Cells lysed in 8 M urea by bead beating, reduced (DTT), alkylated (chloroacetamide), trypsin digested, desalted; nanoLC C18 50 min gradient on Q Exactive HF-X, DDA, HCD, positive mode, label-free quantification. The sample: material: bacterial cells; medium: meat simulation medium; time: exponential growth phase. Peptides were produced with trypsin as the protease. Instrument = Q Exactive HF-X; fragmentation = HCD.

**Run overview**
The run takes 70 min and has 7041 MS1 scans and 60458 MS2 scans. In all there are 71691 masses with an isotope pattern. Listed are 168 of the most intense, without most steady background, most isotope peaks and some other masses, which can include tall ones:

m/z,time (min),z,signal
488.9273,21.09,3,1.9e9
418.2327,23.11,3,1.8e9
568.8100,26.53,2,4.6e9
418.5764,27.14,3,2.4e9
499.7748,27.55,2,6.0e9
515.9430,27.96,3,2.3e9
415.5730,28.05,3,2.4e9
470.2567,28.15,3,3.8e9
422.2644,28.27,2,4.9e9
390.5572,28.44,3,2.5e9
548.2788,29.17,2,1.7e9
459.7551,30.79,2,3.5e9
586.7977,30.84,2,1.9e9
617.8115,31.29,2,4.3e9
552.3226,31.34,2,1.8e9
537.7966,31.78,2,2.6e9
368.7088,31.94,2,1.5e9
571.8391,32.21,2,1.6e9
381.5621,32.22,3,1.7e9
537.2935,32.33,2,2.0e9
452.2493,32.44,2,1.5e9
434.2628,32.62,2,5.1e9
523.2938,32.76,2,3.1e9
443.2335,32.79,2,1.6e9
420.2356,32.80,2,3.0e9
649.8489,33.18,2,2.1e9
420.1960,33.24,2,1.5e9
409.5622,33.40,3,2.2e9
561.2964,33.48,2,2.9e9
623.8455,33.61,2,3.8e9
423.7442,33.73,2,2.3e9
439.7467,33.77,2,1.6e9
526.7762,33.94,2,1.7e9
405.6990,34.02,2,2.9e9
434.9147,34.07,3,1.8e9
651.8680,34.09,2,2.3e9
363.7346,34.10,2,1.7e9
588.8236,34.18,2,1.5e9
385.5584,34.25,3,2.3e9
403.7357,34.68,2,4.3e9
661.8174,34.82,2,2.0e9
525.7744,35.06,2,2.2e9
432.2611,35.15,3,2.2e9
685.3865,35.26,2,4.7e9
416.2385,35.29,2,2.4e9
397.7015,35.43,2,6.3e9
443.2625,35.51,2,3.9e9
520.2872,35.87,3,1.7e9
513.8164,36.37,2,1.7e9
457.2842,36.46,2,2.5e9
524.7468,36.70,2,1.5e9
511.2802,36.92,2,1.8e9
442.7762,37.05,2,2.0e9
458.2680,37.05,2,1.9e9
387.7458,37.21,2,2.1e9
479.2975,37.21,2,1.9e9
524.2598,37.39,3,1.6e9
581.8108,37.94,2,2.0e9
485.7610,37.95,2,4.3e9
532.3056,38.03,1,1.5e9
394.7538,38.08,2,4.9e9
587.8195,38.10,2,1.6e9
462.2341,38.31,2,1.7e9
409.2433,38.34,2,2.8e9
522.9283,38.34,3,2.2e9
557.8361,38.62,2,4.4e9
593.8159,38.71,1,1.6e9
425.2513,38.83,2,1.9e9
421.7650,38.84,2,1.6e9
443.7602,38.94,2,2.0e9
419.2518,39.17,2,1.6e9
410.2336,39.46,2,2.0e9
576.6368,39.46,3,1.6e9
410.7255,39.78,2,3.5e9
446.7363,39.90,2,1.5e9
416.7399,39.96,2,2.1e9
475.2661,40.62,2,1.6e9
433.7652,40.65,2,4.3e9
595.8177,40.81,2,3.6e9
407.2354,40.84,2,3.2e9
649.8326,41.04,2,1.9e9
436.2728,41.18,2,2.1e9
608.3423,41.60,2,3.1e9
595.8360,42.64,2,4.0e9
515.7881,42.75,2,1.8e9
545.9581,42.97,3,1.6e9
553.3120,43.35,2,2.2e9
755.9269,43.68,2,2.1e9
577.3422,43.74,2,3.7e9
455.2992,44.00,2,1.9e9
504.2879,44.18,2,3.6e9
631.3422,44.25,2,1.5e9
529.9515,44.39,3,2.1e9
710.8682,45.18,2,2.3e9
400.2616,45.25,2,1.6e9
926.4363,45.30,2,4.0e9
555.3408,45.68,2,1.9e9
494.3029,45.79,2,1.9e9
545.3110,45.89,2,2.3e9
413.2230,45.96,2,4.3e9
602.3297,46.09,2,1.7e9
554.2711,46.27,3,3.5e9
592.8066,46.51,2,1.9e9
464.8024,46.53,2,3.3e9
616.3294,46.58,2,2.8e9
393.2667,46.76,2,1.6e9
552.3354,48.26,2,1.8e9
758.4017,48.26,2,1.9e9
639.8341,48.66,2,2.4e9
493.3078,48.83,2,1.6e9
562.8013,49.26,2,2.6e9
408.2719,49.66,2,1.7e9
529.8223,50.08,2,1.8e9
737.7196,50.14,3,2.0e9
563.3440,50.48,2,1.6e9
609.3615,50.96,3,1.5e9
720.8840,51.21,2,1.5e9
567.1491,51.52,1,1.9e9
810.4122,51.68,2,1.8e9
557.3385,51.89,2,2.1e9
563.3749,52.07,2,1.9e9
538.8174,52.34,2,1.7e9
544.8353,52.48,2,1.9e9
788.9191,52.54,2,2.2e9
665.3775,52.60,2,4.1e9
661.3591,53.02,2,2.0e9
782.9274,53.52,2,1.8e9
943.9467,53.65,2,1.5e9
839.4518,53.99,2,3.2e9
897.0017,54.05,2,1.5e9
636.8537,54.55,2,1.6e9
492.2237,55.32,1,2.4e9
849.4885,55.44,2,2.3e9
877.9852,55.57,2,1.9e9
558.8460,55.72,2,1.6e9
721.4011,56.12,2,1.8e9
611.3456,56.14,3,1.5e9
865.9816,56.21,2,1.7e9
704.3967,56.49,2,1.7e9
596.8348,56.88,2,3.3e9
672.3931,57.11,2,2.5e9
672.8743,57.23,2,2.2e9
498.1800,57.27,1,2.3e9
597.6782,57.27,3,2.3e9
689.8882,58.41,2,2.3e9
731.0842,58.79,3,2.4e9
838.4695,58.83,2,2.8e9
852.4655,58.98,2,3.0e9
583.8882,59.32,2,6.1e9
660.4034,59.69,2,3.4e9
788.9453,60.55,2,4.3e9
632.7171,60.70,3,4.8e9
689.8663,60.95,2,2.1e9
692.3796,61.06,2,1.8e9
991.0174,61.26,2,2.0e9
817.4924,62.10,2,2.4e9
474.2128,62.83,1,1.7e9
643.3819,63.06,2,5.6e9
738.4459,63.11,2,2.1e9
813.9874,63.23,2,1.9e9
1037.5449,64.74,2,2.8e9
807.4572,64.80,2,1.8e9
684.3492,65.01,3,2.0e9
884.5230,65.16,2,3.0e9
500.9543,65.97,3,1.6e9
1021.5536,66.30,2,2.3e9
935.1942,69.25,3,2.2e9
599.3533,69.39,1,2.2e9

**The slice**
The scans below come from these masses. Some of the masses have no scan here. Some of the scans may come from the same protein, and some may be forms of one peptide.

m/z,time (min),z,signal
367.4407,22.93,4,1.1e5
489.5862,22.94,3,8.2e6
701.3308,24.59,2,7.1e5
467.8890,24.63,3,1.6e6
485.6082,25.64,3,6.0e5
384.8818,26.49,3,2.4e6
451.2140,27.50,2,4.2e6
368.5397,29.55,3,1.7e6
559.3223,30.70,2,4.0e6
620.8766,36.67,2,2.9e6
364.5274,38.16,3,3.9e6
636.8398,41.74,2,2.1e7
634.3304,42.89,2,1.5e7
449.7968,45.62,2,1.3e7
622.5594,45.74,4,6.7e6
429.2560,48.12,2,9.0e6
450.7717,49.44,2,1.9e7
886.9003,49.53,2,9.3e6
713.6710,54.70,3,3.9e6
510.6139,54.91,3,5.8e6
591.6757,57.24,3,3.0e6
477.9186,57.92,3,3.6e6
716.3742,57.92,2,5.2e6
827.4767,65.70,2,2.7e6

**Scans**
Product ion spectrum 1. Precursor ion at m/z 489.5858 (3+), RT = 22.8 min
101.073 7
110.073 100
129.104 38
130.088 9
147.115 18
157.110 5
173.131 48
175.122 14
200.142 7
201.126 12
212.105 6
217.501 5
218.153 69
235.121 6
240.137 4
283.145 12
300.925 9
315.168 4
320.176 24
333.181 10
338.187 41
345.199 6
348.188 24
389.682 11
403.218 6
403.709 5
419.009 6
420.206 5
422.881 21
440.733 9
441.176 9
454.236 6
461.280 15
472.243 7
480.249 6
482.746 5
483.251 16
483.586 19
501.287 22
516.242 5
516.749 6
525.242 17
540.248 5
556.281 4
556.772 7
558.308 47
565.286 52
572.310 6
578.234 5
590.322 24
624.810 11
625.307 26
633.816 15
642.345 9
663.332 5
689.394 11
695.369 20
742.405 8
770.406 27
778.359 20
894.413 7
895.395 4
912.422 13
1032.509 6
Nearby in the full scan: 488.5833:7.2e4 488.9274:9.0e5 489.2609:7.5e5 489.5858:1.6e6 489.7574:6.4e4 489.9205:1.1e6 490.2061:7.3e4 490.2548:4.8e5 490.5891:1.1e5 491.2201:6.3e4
Peak assignments:
y1 147.115
y2 218.153
y3 333.181
y4 461.280
y5 590.322
y6 689.394
y6(2+) 345.199
y9 1032.509
y10(2+) 565.286
y11(2+) 633.816
y11(3+) 422.881
b2 201.126
b3 338.187
b6 663.332
b7 778.359
b7(2+) 389.682
b11(2+) 625.307
y1-H2O 129.104
y1-NH3 130.088
y2-H2O 200.142
y3-H2O 315.168
y5-H2O 572.310
y10-H2O(2+) 556.281
y10-NH3(2+) 556.772
y11-H2O(2+) 624.810
b3-H2O 320.176
a2 173.131
precursor-H2O(3+) 483.586
PN internal 212.105
HP internal 235.121
PNND internal 441.176
PNNDV internal 540.248
Imm-H 110.073
Best candidate: SIHPNNDVEKDAK
Conf.: very strong
Likely interfering peptide: RPYAPGQHGPTQR/3 at m/z 488.93, with y1 175.122, y4 501.287, y5 558.308, b6 642.345, y6 695.369, b7 770.406

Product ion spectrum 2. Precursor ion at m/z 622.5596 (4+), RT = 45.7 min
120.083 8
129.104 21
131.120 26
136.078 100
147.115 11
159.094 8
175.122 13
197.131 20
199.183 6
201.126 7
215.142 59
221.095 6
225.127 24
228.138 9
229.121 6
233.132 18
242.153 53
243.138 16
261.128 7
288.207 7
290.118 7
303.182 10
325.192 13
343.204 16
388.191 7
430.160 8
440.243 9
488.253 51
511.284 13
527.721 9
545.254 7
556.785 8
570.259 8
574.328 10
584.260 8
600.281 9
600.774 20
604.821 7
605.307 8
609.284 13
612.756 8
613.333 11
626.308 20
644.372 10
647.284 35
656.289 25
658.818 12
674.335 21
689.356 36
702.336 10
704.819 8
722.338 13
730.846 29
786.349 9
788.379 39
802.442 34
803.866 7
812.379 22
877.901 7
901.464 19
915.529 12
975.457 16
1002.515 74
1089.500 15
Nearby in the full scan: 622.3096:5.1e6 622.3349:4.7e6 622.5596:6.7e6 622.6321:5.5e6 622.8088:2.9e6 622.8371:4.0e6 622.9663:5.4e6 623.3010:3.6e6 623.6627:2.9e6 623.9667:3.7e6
Peak assignments:
y1 147.115
y5 574.328
y6 689.356
y7 802.442
y8 915.529
b9(2+) 527.721
b10(2+) 584.260
b12(2+) 656.289
b13(2+) 704.819
b14(2+) 786.349
y1-H2O 129.104
b12-H2O(2+) 647.284
DNEA internal 430.160
Imm-Y 136.078
Best candidate: ADGVHHYC[Carbamidomethyl]NIGSPYLIDNEALK isolated at M+1
Conf.: strong

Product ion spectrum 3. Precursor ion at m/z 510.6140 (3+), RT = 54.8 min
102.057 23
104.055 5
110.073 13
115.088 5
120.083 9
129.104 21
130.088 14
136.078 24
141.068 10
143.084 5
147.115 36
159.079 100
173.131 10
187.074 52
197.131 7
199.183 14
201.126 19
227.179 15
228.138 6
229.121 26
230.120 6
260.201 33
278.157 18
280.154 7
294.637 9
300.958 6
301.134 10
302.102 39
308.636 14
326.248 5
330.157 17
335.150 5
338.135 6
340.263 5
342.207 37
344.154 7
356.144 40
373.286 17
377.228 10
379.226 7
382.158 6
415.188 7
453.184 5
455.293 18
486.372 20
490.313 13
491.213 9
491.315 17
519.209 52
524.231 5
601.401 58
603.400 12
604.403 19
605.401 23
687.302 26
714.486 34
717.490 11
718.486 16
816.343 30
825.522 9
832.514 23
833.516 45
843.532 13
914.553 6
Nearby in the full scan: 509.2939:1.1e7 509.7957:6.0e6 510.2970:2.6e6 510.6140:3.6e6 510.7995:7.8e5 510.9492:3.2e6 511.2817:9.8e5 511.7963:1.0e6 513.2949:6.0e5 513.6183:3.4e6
Peak assignments:
y1 147.115
y2 260.201
y3 373.286
y4 486.372
y5 601.401
y6 714.486
y7 843.532
b3 356.144
b4 519.209
b5(2+) 308.636
b6 687.302
b6(2+) 344.154
b7 816.343
y1-H2O 129.104
y1-NH3 130.088
y7-H2O 825.522
b3-H2O 338.135
b6-H2O(2+) 335.150
a4 491.213
LIL internal 340.263
IDL internal 342.207
IDLI internal 455.293
Imm-E 102.057
Imm-M 104.055
Imm-H 110.073
Imm-Y 136.078
Best candidate: SMHYPAEIDLILK
Conf.: very strong

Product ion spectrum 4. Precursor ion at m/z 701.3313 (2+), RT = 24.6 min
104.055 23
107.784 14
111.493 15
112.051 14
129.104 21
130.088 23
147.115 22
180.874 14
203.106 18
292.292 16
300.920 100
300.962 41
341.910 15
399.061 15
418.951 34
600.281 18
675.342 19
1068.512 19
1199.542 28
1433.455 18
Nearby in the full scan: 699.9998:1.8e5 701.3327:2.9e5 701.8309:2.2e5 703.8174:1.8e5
Peak assignments:
y1 147.115
y5 675.342
y8 1068.512
y9 1199.542
y9(2+) 600.281
b2 203.106
y1-H2O 129.104
y1-NH3 130.088
Imm-M 104.055
Best candidate: TTMTYERNEEK
Conf.: strong

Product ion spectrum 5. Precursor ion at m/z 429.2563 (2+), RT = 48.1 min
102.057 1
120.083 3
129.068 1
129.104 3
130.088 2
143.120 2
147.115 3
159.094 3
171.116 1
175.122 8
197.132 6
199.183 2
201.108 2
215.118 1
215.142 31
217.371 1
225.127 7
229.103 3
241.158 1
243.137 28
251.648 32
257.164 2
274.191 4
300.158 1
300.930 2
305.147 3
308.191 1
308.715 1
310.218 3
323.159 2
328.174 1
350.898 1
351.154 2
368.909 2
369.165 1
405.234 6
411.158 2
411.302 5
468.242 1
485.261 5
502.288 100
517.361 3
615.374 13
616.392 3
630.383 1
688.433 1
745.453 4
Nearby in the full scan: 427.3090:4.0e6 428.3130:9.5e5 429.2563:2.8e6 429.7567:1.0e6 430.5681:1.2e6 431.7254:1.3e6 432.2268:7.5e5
Peak assignments:
y1 175.122
y2 274.191
y3 405.234
y4 502.288
y4(2+) 251.648
y5 615.374
y5(2+) 308.191
b2 243.137
y2-NH3 257.164
y4-NH3 485.261
b2-H2O 225.127
a1 102.057
a2 215.142
PM-CO internal 201.108
PM internal 229.103
PMV internal 328.174
Best candidate: ELIPMVR
Conf.: very strong

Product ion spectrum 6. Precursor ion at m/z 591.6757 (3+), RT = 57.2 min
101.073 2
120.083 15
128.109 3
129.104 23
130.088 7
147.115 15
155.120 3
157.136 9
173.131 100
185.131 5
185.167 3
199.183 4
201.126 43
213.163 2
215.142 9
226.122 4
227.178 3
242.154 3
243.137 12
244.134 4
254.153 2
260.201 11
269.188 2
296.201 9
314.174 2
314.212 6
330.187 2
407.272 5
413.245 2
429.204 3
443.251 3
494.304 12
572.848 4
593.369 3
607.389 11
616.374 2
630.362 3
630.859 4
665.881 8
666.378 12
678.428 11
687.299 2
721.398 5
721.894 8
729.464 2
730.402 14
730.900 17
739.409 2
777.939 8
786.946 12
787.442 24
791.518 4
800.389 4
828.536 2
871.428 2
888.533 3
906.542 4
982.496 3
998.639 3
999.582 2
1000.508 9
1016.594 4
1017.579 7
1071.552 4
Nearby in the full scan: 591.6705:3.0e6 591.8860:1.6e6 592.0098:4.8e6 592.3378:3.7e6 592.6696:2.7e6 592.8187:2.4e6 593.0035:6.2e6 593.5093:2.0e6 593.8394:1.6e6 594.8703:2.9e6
Peak assignments:
y1 147.115
y2 260.201
b6(2+) 330.187
b12(2+) 721.894
y1-H2O 129.104
y1-NH3 130.088
y3-NH3 314.212
b2-H2O(2+) 120.083
Imm-Q 101.073
Best candidate: KQMTGINNIWQKALK
Conf.: weak

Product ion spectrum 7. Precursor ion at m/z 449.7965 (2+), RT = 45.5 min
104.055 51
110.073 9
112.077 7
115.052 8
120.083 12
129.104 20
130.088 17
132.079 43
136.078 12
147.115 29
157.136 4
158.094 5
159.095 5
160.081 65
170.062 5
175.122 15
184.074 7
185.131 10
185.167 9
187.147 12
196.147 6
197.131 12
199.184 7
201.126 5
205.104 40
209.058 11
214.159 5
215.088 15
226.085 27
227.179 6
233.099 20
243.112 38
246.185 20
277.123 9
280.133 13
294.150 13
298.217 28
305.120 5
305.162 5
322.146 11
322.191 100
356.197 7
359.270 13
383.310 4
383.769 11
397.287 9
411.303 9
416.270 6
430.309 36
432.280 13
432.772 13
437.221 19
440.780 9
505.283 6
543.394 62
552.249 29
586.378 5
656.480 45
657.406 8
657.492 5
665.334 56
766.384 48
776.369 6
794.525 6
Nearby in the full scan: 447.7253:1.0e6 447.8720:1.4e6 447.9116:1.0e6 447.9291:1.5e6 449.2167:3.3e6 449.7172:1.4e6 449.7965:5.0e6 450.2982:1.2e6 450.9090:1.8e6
Peak assignments:
y1 147.115
y2 246.185
y3 359.270
y4 430.309
y5 543.394
y6 656.480
b2 243.112
b3 356.197
y1-H2O 129.104
y1-NH3 130.088
b2-NH3 226.085
IIA internal 298.217
IALV internal 397.287
IIAL internal 411.303
Best candidate: NQIIALVK
Conf.: very strong

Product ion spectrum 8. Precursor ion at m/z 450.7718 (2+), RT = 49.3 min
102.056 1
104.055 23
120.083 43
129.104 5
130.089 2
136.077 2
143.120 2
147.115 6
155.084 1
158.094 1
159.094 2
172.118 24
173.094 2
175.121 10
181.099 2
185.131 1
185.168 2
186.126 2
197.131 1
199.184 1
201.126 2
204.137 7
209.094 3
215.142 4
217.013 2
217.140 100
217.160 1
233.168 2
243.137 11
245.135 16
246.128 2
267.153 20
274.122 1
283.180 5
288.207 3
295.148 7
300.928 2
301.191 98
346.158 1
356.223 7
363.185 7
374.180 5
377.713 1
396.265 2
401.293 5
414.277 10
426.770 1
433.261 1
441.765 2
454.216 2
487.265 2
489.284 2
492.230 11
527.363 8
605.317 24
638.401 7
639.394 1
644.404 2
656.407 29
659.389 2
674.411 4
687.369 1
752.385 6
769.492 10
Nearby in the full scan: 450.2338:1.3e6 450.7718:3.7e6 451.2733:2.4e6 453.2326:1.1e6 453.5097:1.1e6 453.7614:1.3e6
Peak assignments:
y1 147.115
y2 204.137
y3 301.191
y4 414.277
y5 527.363
y6 656.407
y7 769.492
b2 245.135
b3 374.180
b4 487.265
y1-H2O 129.104
y1-NH3 130.089
y2-H2O 186.126
y3-H2O 283.180
y4-H2O 396.265
y6-H2O 638.401
a2 217.140
precursor-H2O(2+) 441.765
PG internal 155.084
IE-CO internal 215.142
IE internal 243.137
IEL internal 356.223
Imm-E 102.056
Imm-M 104.055
Best candidate: MIELLPGK
Conf.: very strong
Likely interfering peptide: FFIEGMR/2 at m/z 450.23, with y1 175.121, b2 295.148, y3 363.185, y4 492.230, y5 605.317, y6 752.385

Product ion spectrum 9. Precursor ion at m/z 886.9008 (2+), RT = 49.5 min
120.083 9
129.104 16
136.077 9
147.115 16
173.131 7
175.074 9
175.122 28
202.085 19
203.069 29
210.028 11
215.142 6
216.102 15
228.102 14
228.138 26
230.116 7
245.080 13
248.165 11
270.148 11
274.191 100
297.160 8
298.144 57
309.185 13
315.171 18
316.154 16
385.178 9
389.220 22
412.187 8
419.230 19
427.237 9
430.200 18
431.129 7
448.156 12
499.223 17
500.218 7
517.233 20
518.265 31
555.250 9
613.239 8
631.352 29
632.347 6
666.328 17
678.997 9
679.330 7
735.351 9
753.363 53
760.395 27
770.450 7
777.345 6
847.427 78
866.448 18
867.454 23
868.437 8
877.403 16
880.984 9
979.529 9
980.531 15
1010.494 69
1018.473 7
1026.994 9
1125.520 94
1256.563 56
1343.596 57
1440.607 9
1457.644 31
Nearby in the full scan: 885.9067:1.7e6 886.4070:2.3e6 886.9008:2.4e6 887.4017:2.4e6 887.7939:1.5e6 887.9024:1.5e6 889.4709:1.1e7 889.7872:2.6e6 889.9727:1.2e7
Peak assignments:
y1 175.122
y2 274.191
y3 389.220
y4 518.265
y5 631.352
y6 760.395
y7 847.427
y8 1010.494
y9 1125.520
y10 1256.563
y11 1343.596
y12 1457.644
b2 203.069
b3 316.154
b4 430.200
b5 517.233
y12-NH3 1440.607
b3-H2O 298.144
b4-H2O 412.187
b5-H2O 499.223
a2 175.074
NS internal 202.085
LN internal 228.138
ED internal 245.080
SLN-H2O internal 297.160
SLN internal 315.171
NSMD internal 448.156
Imm-Y 136.077
Best candidate: DSLNSMDYSEIEDVR
Conf.: very strong

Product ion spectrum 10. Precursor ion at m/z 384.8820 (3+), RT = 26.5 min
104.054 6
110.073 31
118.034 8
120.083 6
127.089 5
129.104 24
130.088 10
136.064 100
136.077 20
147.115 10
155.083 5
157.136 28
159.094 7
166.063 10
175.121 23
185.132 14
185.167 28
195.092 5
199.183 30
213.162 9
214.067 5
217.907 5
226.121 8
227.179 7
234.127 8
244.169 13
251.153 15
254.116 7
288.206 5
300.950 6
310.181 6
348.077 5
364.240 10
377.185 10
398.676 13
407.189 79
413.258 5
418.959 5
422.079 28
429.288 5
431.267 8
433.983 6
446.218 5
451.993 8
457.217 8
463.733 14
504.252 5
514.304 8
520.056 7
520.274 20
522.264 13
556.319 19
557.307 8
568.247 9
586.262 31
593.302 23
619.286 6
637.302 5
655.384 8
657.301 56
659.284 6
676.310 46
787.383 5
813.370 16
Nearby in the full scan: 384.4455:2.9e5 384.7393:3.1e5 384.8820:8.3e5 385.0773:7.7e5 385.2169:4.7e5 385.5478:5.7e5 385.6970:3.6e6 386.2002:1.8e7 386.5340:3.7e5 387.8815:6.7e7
Peak assignments:
y1 175.121
y3 377.185
y5 619.286
y6 676.310
y7 813.370
y7(2+) 407.189
y8(2+) 463.733
y9(2+) 520.274
b2 227.179
y6-NH3 659.284
y7-NH3(2+) 398.676
a2 199.183
LIH internal 364.240
Imm-H 110.073
Best candidate: ILIHGNQSDR
Conf.: very strong

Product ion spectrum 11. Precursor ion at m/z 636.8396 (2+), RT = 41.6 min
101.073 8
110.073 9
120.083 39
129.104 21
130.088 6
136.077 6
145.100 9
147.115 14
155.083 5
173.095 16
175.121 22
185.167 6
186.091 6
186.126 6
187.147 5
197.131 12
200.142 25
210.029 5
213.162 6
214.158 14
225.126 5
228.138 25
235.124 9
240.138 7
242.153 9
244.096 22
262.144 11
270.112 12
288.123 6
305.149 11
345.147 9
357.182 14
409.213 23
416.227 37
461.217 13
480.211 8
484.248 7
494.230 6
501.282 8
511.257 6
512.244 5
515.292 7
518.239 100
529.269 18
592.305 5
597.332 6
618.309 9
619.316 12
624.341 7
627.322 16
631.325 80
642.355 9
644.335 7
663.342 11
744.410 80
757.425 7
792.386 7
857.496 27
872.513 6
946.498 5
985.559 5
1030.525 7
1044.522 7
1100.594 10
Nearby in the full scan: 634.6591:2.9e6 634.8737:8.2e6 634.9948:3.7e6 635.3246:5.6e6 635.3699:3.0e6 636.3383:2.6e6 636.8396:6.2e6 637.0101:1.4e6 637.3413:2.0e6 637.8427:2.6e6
Peak assignments:
y1 175.121
y4 461.217
y5 518.239
y6 631.325
y7 744.410
y8 857.496
y9 985.559
y10 1100.594
b2 173.095
b3 288.123
b5 529.269
b6 642.355
b2-H2O 155.083
b3-H2O 270.112
b5-H2O 511.257
b5-NH3 512.244
b6-H2O 624.341
a2 145.100
QL-CO internal 214.158
IGG internal 228.138
QL internal 242.153
DQ internal 244.096
TDQ internal 345.147
DQL internal 357.182
Imm-Q 101.073
Best candidate: ATDQLLIGGNDR
Conf.: very strong

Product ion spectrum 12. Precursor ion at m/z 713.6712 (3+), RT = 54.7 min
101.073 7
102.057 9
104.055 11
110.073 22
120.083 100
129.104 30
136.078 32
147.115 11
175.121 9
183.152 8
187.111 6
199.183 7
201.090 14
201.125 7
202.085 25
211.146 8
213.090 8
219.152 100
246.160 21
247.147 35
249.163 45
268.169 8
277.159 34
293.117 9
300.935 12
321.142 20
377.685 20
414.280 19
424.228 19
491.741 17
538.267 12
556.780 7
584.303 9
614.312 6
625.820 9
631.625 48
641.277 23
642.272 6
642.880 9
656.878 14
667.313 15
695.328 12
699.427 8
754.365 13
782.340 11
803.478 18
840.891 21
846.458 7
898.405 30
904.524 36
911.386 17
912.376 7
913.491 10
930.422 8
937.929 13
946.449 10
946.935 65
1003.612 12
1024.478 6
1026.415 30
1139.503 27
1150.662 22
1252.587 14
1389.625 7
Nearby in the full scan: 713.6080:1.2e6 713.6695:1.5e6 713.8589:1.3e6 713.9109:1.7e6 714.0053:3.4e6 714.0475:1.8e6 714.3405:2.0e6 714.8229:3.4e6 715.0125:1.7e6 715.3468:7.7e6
Peak assignments:
y1 175.121
y2 246.160
y4 538.267
y5 667.313
y6 782.340
y7 911.386
y8 1026.415
y9 1139.503
y10 1252.587
y11(2+) 695.328
y14(2+) 840.891
y15(2+) 898.405
y16(2+) 946.935
y16(3+) 631.625
b2 247.147
y16-H2O(2+) 937.929
a2 219.152
EA internal 201.090
PN[Deamidated] internal 213.090
EY internal 293.117
PN[Deamidated]GSFH internal 641.277
Imm-E 102.057
Imm-H 110.073
Imm-F 120.083
Imm-Y 136.078
Best candidate: VFPN[Deamidated]GSFHLLDEDEYEAR
Conf.: very strong

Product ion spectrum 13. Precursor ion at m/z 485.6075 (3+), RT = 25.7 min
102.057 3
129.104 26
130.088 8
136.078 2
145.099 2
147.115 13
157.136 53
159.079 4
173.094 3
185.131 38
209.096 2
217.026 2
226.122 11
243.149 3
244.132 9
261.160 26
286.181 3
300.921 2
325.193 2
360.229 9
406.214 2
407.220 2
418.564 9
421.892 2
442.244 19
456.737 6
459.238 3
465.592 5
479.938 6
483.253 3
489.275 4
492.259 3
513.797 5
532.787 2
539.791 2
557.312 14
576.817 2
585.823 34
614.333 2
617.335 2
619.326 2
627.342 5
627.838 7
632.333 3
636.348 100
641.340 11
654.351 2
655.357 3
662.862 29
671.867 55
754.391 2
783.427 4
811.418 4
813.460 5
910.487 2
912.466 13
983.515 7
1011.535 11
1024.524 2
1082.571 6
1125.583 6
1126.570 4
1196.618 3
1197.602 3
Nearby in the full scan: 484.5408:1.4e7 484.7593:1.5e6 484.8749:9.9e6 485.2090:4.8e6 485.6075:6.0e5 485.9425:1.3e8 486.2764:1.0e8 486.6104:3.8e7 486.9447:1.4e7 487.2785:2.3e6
Peak assignments: none
Best candidate: no peptide assigned

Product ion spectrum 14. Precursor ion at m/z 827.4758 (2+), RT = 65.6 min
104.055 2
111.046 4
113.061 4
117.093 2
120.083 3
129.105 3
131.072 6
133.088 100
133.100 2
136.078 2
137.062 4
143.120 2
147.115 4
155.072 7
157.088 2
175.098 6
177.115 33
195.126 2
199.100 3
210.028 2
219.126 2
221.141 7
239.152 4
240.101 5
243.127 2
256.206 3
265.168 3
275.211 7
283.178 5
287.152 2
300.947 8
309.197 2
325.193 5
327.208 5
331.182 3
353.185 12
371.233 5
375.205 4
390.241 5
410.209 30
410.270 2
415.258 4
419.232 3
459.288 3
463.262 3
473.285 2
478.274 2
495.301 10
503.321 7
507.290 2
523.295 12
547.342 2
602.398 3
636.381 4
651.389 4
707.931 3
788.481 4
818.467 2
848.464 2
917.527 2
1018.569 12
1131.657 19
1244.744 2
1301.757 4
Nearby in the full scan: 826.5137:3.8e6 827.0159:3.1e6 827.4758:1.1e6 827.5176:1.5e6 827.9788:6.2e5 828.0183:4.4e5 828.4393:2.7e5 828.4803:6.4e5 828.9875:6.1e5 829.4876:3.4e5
Peak assignments:
y1 147.115
y2 275.211
y3 390.241
y4 503.321
y5 602.398
y6 788.481
y7 917.527
y8 1018.569
y9 1131.657
y10 1244.744
y11 1301.757
y11(2+) 651.389
y12(2+) 707.931
b2 240.101
b3 353.185
b4 410.209
b5 523.295
b6 636.381
y1-H2O 129.105
b8-H2O 848.464
a3 325.193
a5 495.301
precursor-H2O(2+) 818.467
Best candidate: [Gln->pyro-Glu]-QQLGILTEWVLDKK
Conf.: very strong

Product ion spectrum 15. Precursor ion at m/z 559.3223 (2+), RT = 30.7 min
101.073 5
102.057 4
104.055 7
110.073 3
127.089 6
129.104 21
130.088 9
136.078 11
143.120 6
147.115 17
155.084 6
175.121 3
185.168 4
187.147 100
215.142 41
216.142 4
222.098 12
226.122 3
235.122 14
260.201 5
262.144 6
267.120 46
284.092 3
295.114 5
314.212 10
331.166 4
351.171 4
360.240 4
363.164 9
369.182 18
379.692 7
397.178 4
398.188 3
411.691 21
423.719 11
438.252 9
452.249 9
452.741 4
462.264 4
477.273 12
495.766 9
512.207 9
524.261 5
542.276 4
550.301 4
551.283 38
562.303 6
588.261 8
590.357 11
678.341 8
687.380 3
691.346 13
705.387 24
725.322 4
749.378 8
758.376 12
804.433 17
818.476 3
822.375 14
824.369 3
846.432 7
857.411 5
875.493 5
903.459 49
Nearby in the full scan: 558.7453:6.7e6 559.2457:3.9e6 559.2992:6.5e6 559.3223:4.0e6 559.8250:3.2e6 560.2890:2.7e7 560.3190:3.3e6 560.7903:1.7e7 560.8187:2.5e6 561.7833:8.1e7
Peak assignments:
y1 147.115
y3 360.240
y5 562.303
y6 691.346
y7 804.433
b2 215.142
b3 314.212
y1-H2O 129.104
y1-NH3 130.088
a2 187.147
Imm-E 102.057
Best candidate: TLVIESDGRK
Conf.: very strong

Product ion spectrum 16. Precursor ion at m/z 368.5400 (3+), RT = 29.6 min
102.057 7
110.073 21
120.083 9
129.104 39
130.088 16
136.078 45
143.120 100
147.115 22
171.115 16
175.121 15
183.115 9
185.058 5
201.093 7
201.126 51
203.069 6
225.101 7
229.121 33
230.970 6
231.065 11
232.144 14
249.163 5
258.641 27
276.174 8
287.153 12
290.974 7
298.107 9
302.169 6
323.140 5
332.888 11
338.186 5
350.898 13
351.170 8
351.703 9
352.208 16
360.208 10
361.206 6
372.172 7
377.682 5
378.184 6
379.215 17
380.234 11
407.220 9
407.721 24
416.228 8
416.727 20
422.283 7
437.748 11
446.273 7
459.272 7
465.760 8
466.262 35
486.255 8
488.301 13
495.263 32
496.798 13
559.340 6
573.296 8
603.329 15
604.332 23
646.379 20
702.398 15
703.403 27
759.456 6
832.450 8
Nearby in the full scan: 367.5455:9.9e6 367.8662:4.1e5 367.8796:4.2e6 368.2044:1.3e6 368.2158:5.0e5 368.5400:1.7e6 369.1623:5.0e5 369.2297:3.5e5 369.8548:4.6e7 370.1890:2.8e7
Peak assignments:
y1 175.121
y5 603.329
y5(2+) 302.169
y6 702.398
y6(2+) 351.703
y9(2+) 495.263
y9-H2O(2+) 486.255
Imm-E 102.057
y5 M+1 604.332
y6 M+1 703.403
Best candidate: IEASVNVTNR isolated at M+1
Conf.: very weak

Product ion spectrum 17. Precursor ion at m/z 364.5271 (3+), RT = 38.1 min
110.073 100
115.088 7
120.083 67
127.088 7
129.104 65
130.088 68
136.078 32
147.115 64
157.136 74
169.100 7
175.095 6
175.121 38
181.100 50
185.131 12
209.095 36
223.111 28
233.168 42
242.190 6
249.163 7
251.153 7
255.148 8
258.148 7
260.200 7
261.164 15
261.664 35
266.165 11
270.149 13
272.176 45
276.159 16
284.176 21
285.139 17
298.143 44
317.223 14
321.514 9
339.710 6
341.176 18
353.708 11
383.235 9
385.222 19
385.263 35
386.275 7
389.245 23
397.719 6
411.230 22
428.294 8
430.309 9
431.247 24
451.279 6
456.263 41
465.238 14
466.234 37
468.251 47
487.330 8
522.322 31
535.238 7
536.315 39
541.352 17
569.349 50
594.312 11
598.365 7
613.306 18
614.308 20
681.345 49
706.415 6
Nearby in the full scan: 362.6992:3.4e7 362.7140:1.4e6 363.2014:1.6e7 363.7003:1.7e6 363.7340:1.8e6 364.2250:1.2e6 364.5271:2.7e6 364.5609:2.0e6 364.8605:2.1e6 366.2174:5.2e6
Peak assignments:
y1 147.115
y2 284.176
y3 431.247
y4 594.312
y5 681.345
y5(2+) 341.176
y6(2+) 397.719
y8(3+) 321.514
b3 298.143
b4 411.230
y1-H2O 129.104
y1-NH3 130.088
y2-H2O 266.165
b2-H2O 209.095
a3 270.149
a4 383.235
SYFH internal 535.238
Imm-H 110.073
Imm-F 120.083
Imm-Y 136.078
Best candidate: EPAISYFHK
Conf.: very strong

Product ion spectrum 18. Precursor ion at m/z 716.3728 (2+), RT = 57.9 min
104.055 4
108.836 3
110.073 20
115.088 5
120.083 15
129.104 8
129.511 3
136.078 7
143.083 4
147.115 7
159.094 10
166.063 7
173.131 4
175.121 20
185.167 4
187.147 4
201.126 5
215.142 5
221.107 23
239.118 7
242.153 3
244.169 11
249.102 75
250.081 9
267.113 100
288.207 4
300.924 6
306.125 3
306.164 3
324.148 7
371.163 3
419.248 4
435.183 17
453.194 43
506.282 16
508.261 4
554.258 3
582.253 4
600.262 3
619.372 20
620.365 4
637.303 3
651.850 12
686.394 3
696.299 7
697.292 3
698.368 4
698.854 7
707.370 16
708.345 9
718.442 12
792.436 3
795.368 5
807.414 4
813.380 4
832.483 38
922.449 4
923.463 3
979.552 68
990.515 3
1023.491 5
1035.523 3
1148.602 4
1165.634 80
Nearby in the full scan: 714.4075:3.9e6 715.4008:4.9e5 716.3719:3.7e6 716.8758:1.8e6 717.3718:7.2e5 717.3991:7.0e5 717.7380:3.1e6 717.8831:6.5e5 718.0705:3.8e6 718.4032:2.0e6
Peak assignments:
y1 175.121
y2 288.207
y3 419.248
y4 506.282
y5 619.372
y6 718.442
y7 832.483
y8 979.552
y9 1165.634
y10(2+) 651.850
b2 267.113
b3 453.194
b4 600.262
b6 813.380
y9-NH3 1148.602
b2-H2O 249.102
b3-H2O 435.183
b4-H2O 582.253
b5-H2O 696.299
b6-H2O 795.368
a2 239.118
precursor-H2O(2+) 707.370
IS-CO internal 173.131
IS internal 201.126
HW internal 324.148
Imm-M 104.055
Imm-H 110.073
Imm-F 120.083
Imm-W 159.094
Best candidate: EHWFNVISMIR
Conf.: very strong

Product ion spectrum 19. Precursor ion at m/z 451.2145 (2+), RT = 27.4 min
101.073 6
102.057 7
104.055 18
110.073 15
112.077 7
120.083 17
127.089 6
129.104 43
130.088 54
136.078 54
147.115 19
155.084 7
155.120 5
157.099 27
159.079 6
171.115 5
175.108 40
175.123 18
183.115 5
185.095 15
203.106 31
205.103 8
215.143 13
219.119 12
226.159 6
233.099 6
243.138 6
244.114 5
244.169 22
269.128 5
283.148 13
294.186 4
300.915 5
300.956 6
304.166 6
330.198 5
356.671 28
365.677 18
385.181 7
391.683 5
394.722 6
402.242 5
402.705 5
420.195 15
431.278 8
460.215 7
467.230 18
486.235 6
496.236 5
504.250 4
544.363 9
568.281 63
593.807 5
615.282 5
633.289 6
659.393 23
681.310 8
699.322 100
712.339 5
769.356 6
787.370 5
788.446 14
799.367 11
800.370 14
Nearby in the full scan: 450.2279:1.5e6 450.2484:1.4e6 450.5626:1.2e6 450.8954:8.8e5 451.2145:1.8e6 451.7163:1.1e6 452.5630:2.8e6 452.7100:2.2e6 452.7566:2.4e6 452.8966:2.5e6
Compared with scan 4, this peptide measures about 500.23 Da lighter. Recurring here: that scan's b2. Shifted by that mass: that scan's y8 to 568.281 (y4 here), y9 to 699.322 (y5 here).
Peak assignments:
y1 175.123
y2 304.166
y3 467.230
y4 568.281
y5 699.322
y6 800.370
b2 203.106
y5-H2O 681.310
y6-H2O(2+) 391.683
b2-H2O 185.095
a2 175.108
Imm-E 102.057
Imm-M 104.055
Imm-Y 136.078
Best candidate: TTMTYER
Conf.: very strong

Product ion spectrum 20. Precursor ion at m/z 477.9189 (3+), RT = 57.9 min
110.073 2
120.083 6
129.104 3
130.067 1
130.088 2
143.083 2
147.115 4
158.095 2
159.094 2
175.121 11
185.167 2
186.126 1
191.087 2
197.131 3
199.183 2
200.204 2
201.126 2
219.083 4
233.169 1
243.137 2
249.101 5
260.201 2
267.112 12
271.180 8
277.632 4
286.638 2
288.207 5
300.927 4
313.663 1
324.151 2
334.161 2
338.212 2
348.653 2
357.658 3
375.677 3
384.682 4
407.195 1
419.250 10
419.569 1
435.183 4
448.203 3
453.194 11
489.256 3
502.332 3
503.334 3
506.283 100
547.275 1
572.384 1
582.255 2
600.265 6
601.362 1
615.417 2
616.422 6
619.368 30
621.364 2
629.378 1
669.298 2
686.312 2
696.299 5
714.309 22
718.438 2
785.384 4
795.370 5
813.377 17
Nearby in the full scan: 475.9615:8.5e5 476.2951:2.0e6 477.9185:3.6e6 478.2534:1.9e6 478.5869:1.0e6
Same neutral mass as scan 18, at another charge and at about the same time. Shared peaks include scan 18's b4, b6, y1, y2, y3, y4, y5 and y6.
Peak assignments:
y1 175.121
y2 288.207
y3 419.250
y4 506.283
y5 619.368
y6 718.438
b2 267.112
b3 453.194
b4 600.265
b5 714.309
b5(2+) 357.658
b6 813.377
b6(2+) 407.195
y1-NH3 158.095
y2-NH3 271.180
y4-NH3 489.256
y5-H2O 601.362
b2-H2O 249.101
b3-H2O 435.183
b4-H2O 582.255
b5-H2O 696.299
b5-H2O(2+) 348.653
b6-H2O 795.370
a5 686.312
a6 785.384
SM-CO internal 191.087
IS internal 201.126
SM internal 219.083
HW internal 324.151
WF internal 334.161
WFN internal 448.203
WFNV internal 547.275
Imm-H 110.073
Imm-F 120.083
Imm-W 159.094
Best candidate: EHWFNVISMIR
Conf.: very strong

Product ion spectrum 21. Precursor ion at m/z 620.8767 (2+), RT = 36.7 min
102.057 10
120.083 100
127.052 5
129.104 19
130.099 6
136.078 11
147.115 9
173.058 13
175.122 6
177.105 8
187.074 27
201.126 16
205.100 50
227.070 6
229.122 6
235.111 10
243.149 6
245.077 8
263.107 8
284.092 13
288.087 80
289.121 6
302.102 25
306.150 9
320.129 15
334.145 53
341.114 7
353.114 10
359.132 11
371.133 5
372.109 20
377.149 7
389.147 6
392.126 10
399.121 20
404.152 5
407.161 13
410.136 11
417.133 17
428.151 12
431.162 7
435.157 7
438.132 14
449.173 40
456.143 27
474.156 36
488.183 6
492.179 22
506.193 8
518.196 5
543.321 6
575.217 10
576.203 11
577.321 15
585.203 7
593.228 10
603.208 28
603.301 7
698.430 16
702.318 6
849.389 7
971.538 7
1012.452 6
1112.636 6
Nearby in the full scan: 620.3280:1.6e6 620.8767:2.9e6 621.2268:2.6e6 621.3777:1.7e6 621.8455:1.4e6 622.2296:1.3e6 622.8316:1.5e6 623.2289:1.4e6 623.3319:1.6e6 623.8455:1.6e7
Peak assignments:
y1 147.115
y7 698.430
y11 1112.636
b5 543.321
Best candidate: KSVLDPQGVAVK
Conf.: strong

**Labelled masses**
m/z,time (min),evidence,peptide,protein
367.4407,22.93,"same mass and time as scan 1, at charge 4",SIHPNNDVEKDAK,DUF402 family protein (A0A1D2KWV4)
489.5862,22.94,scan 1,SIHPNNDVEKDAK,DUF402 family protein (A0A1D2KWV4)
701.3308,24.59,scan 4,TTMTYERNEEK,Peroxiredoxin (A0A1D2LUM2)
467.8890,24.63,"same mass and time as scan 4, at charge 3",TTMTYERNEEK,Peroxiredoxin (A0A1D2LUM2)
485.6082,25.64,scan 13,unassigned,-
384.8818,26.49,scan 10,ILIHGNQSDR,pgmB
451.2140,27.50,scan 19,TTMTYER,Peroxiredoxin (A0A1D2LUM2)
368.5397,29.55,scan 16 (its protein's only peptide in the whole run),IEASVNVTNR isolated at M+1 (only a guess),"priA, if the peptide is right (rests on one peptide)"
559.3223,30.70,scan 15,TLVIESDGRK,DUF402 family protein (A0A1D2KWV4)
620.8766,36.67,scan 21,KSVLDPQGVAVK,purS
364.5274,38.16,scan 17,EPAISYFHK,DUF402 family protein (A0A1D2KWV4)
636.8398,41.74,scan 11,ATDQLLIGGNDR,DUF402 family protein (A0A1D2KWV4)
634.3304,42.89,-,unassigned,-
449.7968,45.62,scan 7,NQIIALVK,YdbS-like PH domain-containing protein (A0A1D2LY79)
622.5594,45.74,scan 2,ADGVHHYC[Carbamidomethyl]NIGSPYLIDNEALK isolated at M+1,DUF402 family protein (A0A1D2KWV4)
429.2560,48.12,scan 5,ELIPMVR,YdbS-like PH domain-containing protein (A0A1D2LY79)
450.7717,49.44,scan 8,MIELLPGK,Peroxiredoxin (A0A1D2LUM2)
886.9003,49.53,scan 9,DSLNSMDYSEIEDVR,purS
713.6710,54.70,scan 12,VFPN[Deamidated]GSFHLLDEDEYEAR,DUF402 family protein (A0A1D2KWV4)
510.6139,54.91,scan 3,SMHYPAEIDLILK,DUF402 family protein (A0A1D2KWV4)
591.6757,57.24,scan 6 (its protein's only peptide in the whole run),KQMTGINNIWQKALK (uncertain),"DUF805 domain-containing protein (A0ABS7V4R5), if the peptide is right (rests on one peptide)"
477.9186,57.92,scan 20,EHWFNVISMIR,DUF402 family protein (A0A1D2KWV4)
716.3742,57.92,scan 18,EHWFNVISMIR,DUF402 family protein (A0A1D2KWV4)
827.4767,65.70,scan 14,[Gln->pyro-Glu]-QQLGILTEWVLDKK,DUF402 family protein (A0A1D2KWV4)

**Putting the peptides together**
- Scans 1, 2, 3, 11, 12, 14, 15, 17, 18 and 20: 9 peptides of DUF402 family protein (BTBSAS_260002, A0A1D2KWV4). These scans cover residues 33-54, 59-100, 110-127, 130-156 and 174-186 of its 187 residues.
- Scans 4, 8 and 19: 3 peptides of Peroxiredoxin (CNY62_01200, A0A1D2LUM2). These scans cover residues 1-8 and 62-72 of its 127 residues.
- Scans 5 and 7: 2 peptides of YdbS-like PH domain-containing protein (CNY62_09345, A0A1D2LY79). These scans cover residues 98-104 and 148-155 of its 161 residues.
- Scans 9 and 21: 2 peptides of Phosphoribosylformylglycinamidine synthase subunit PurS (purS, A0A1D2K8G7). These scans cover residues 12-38 of its 84 residues.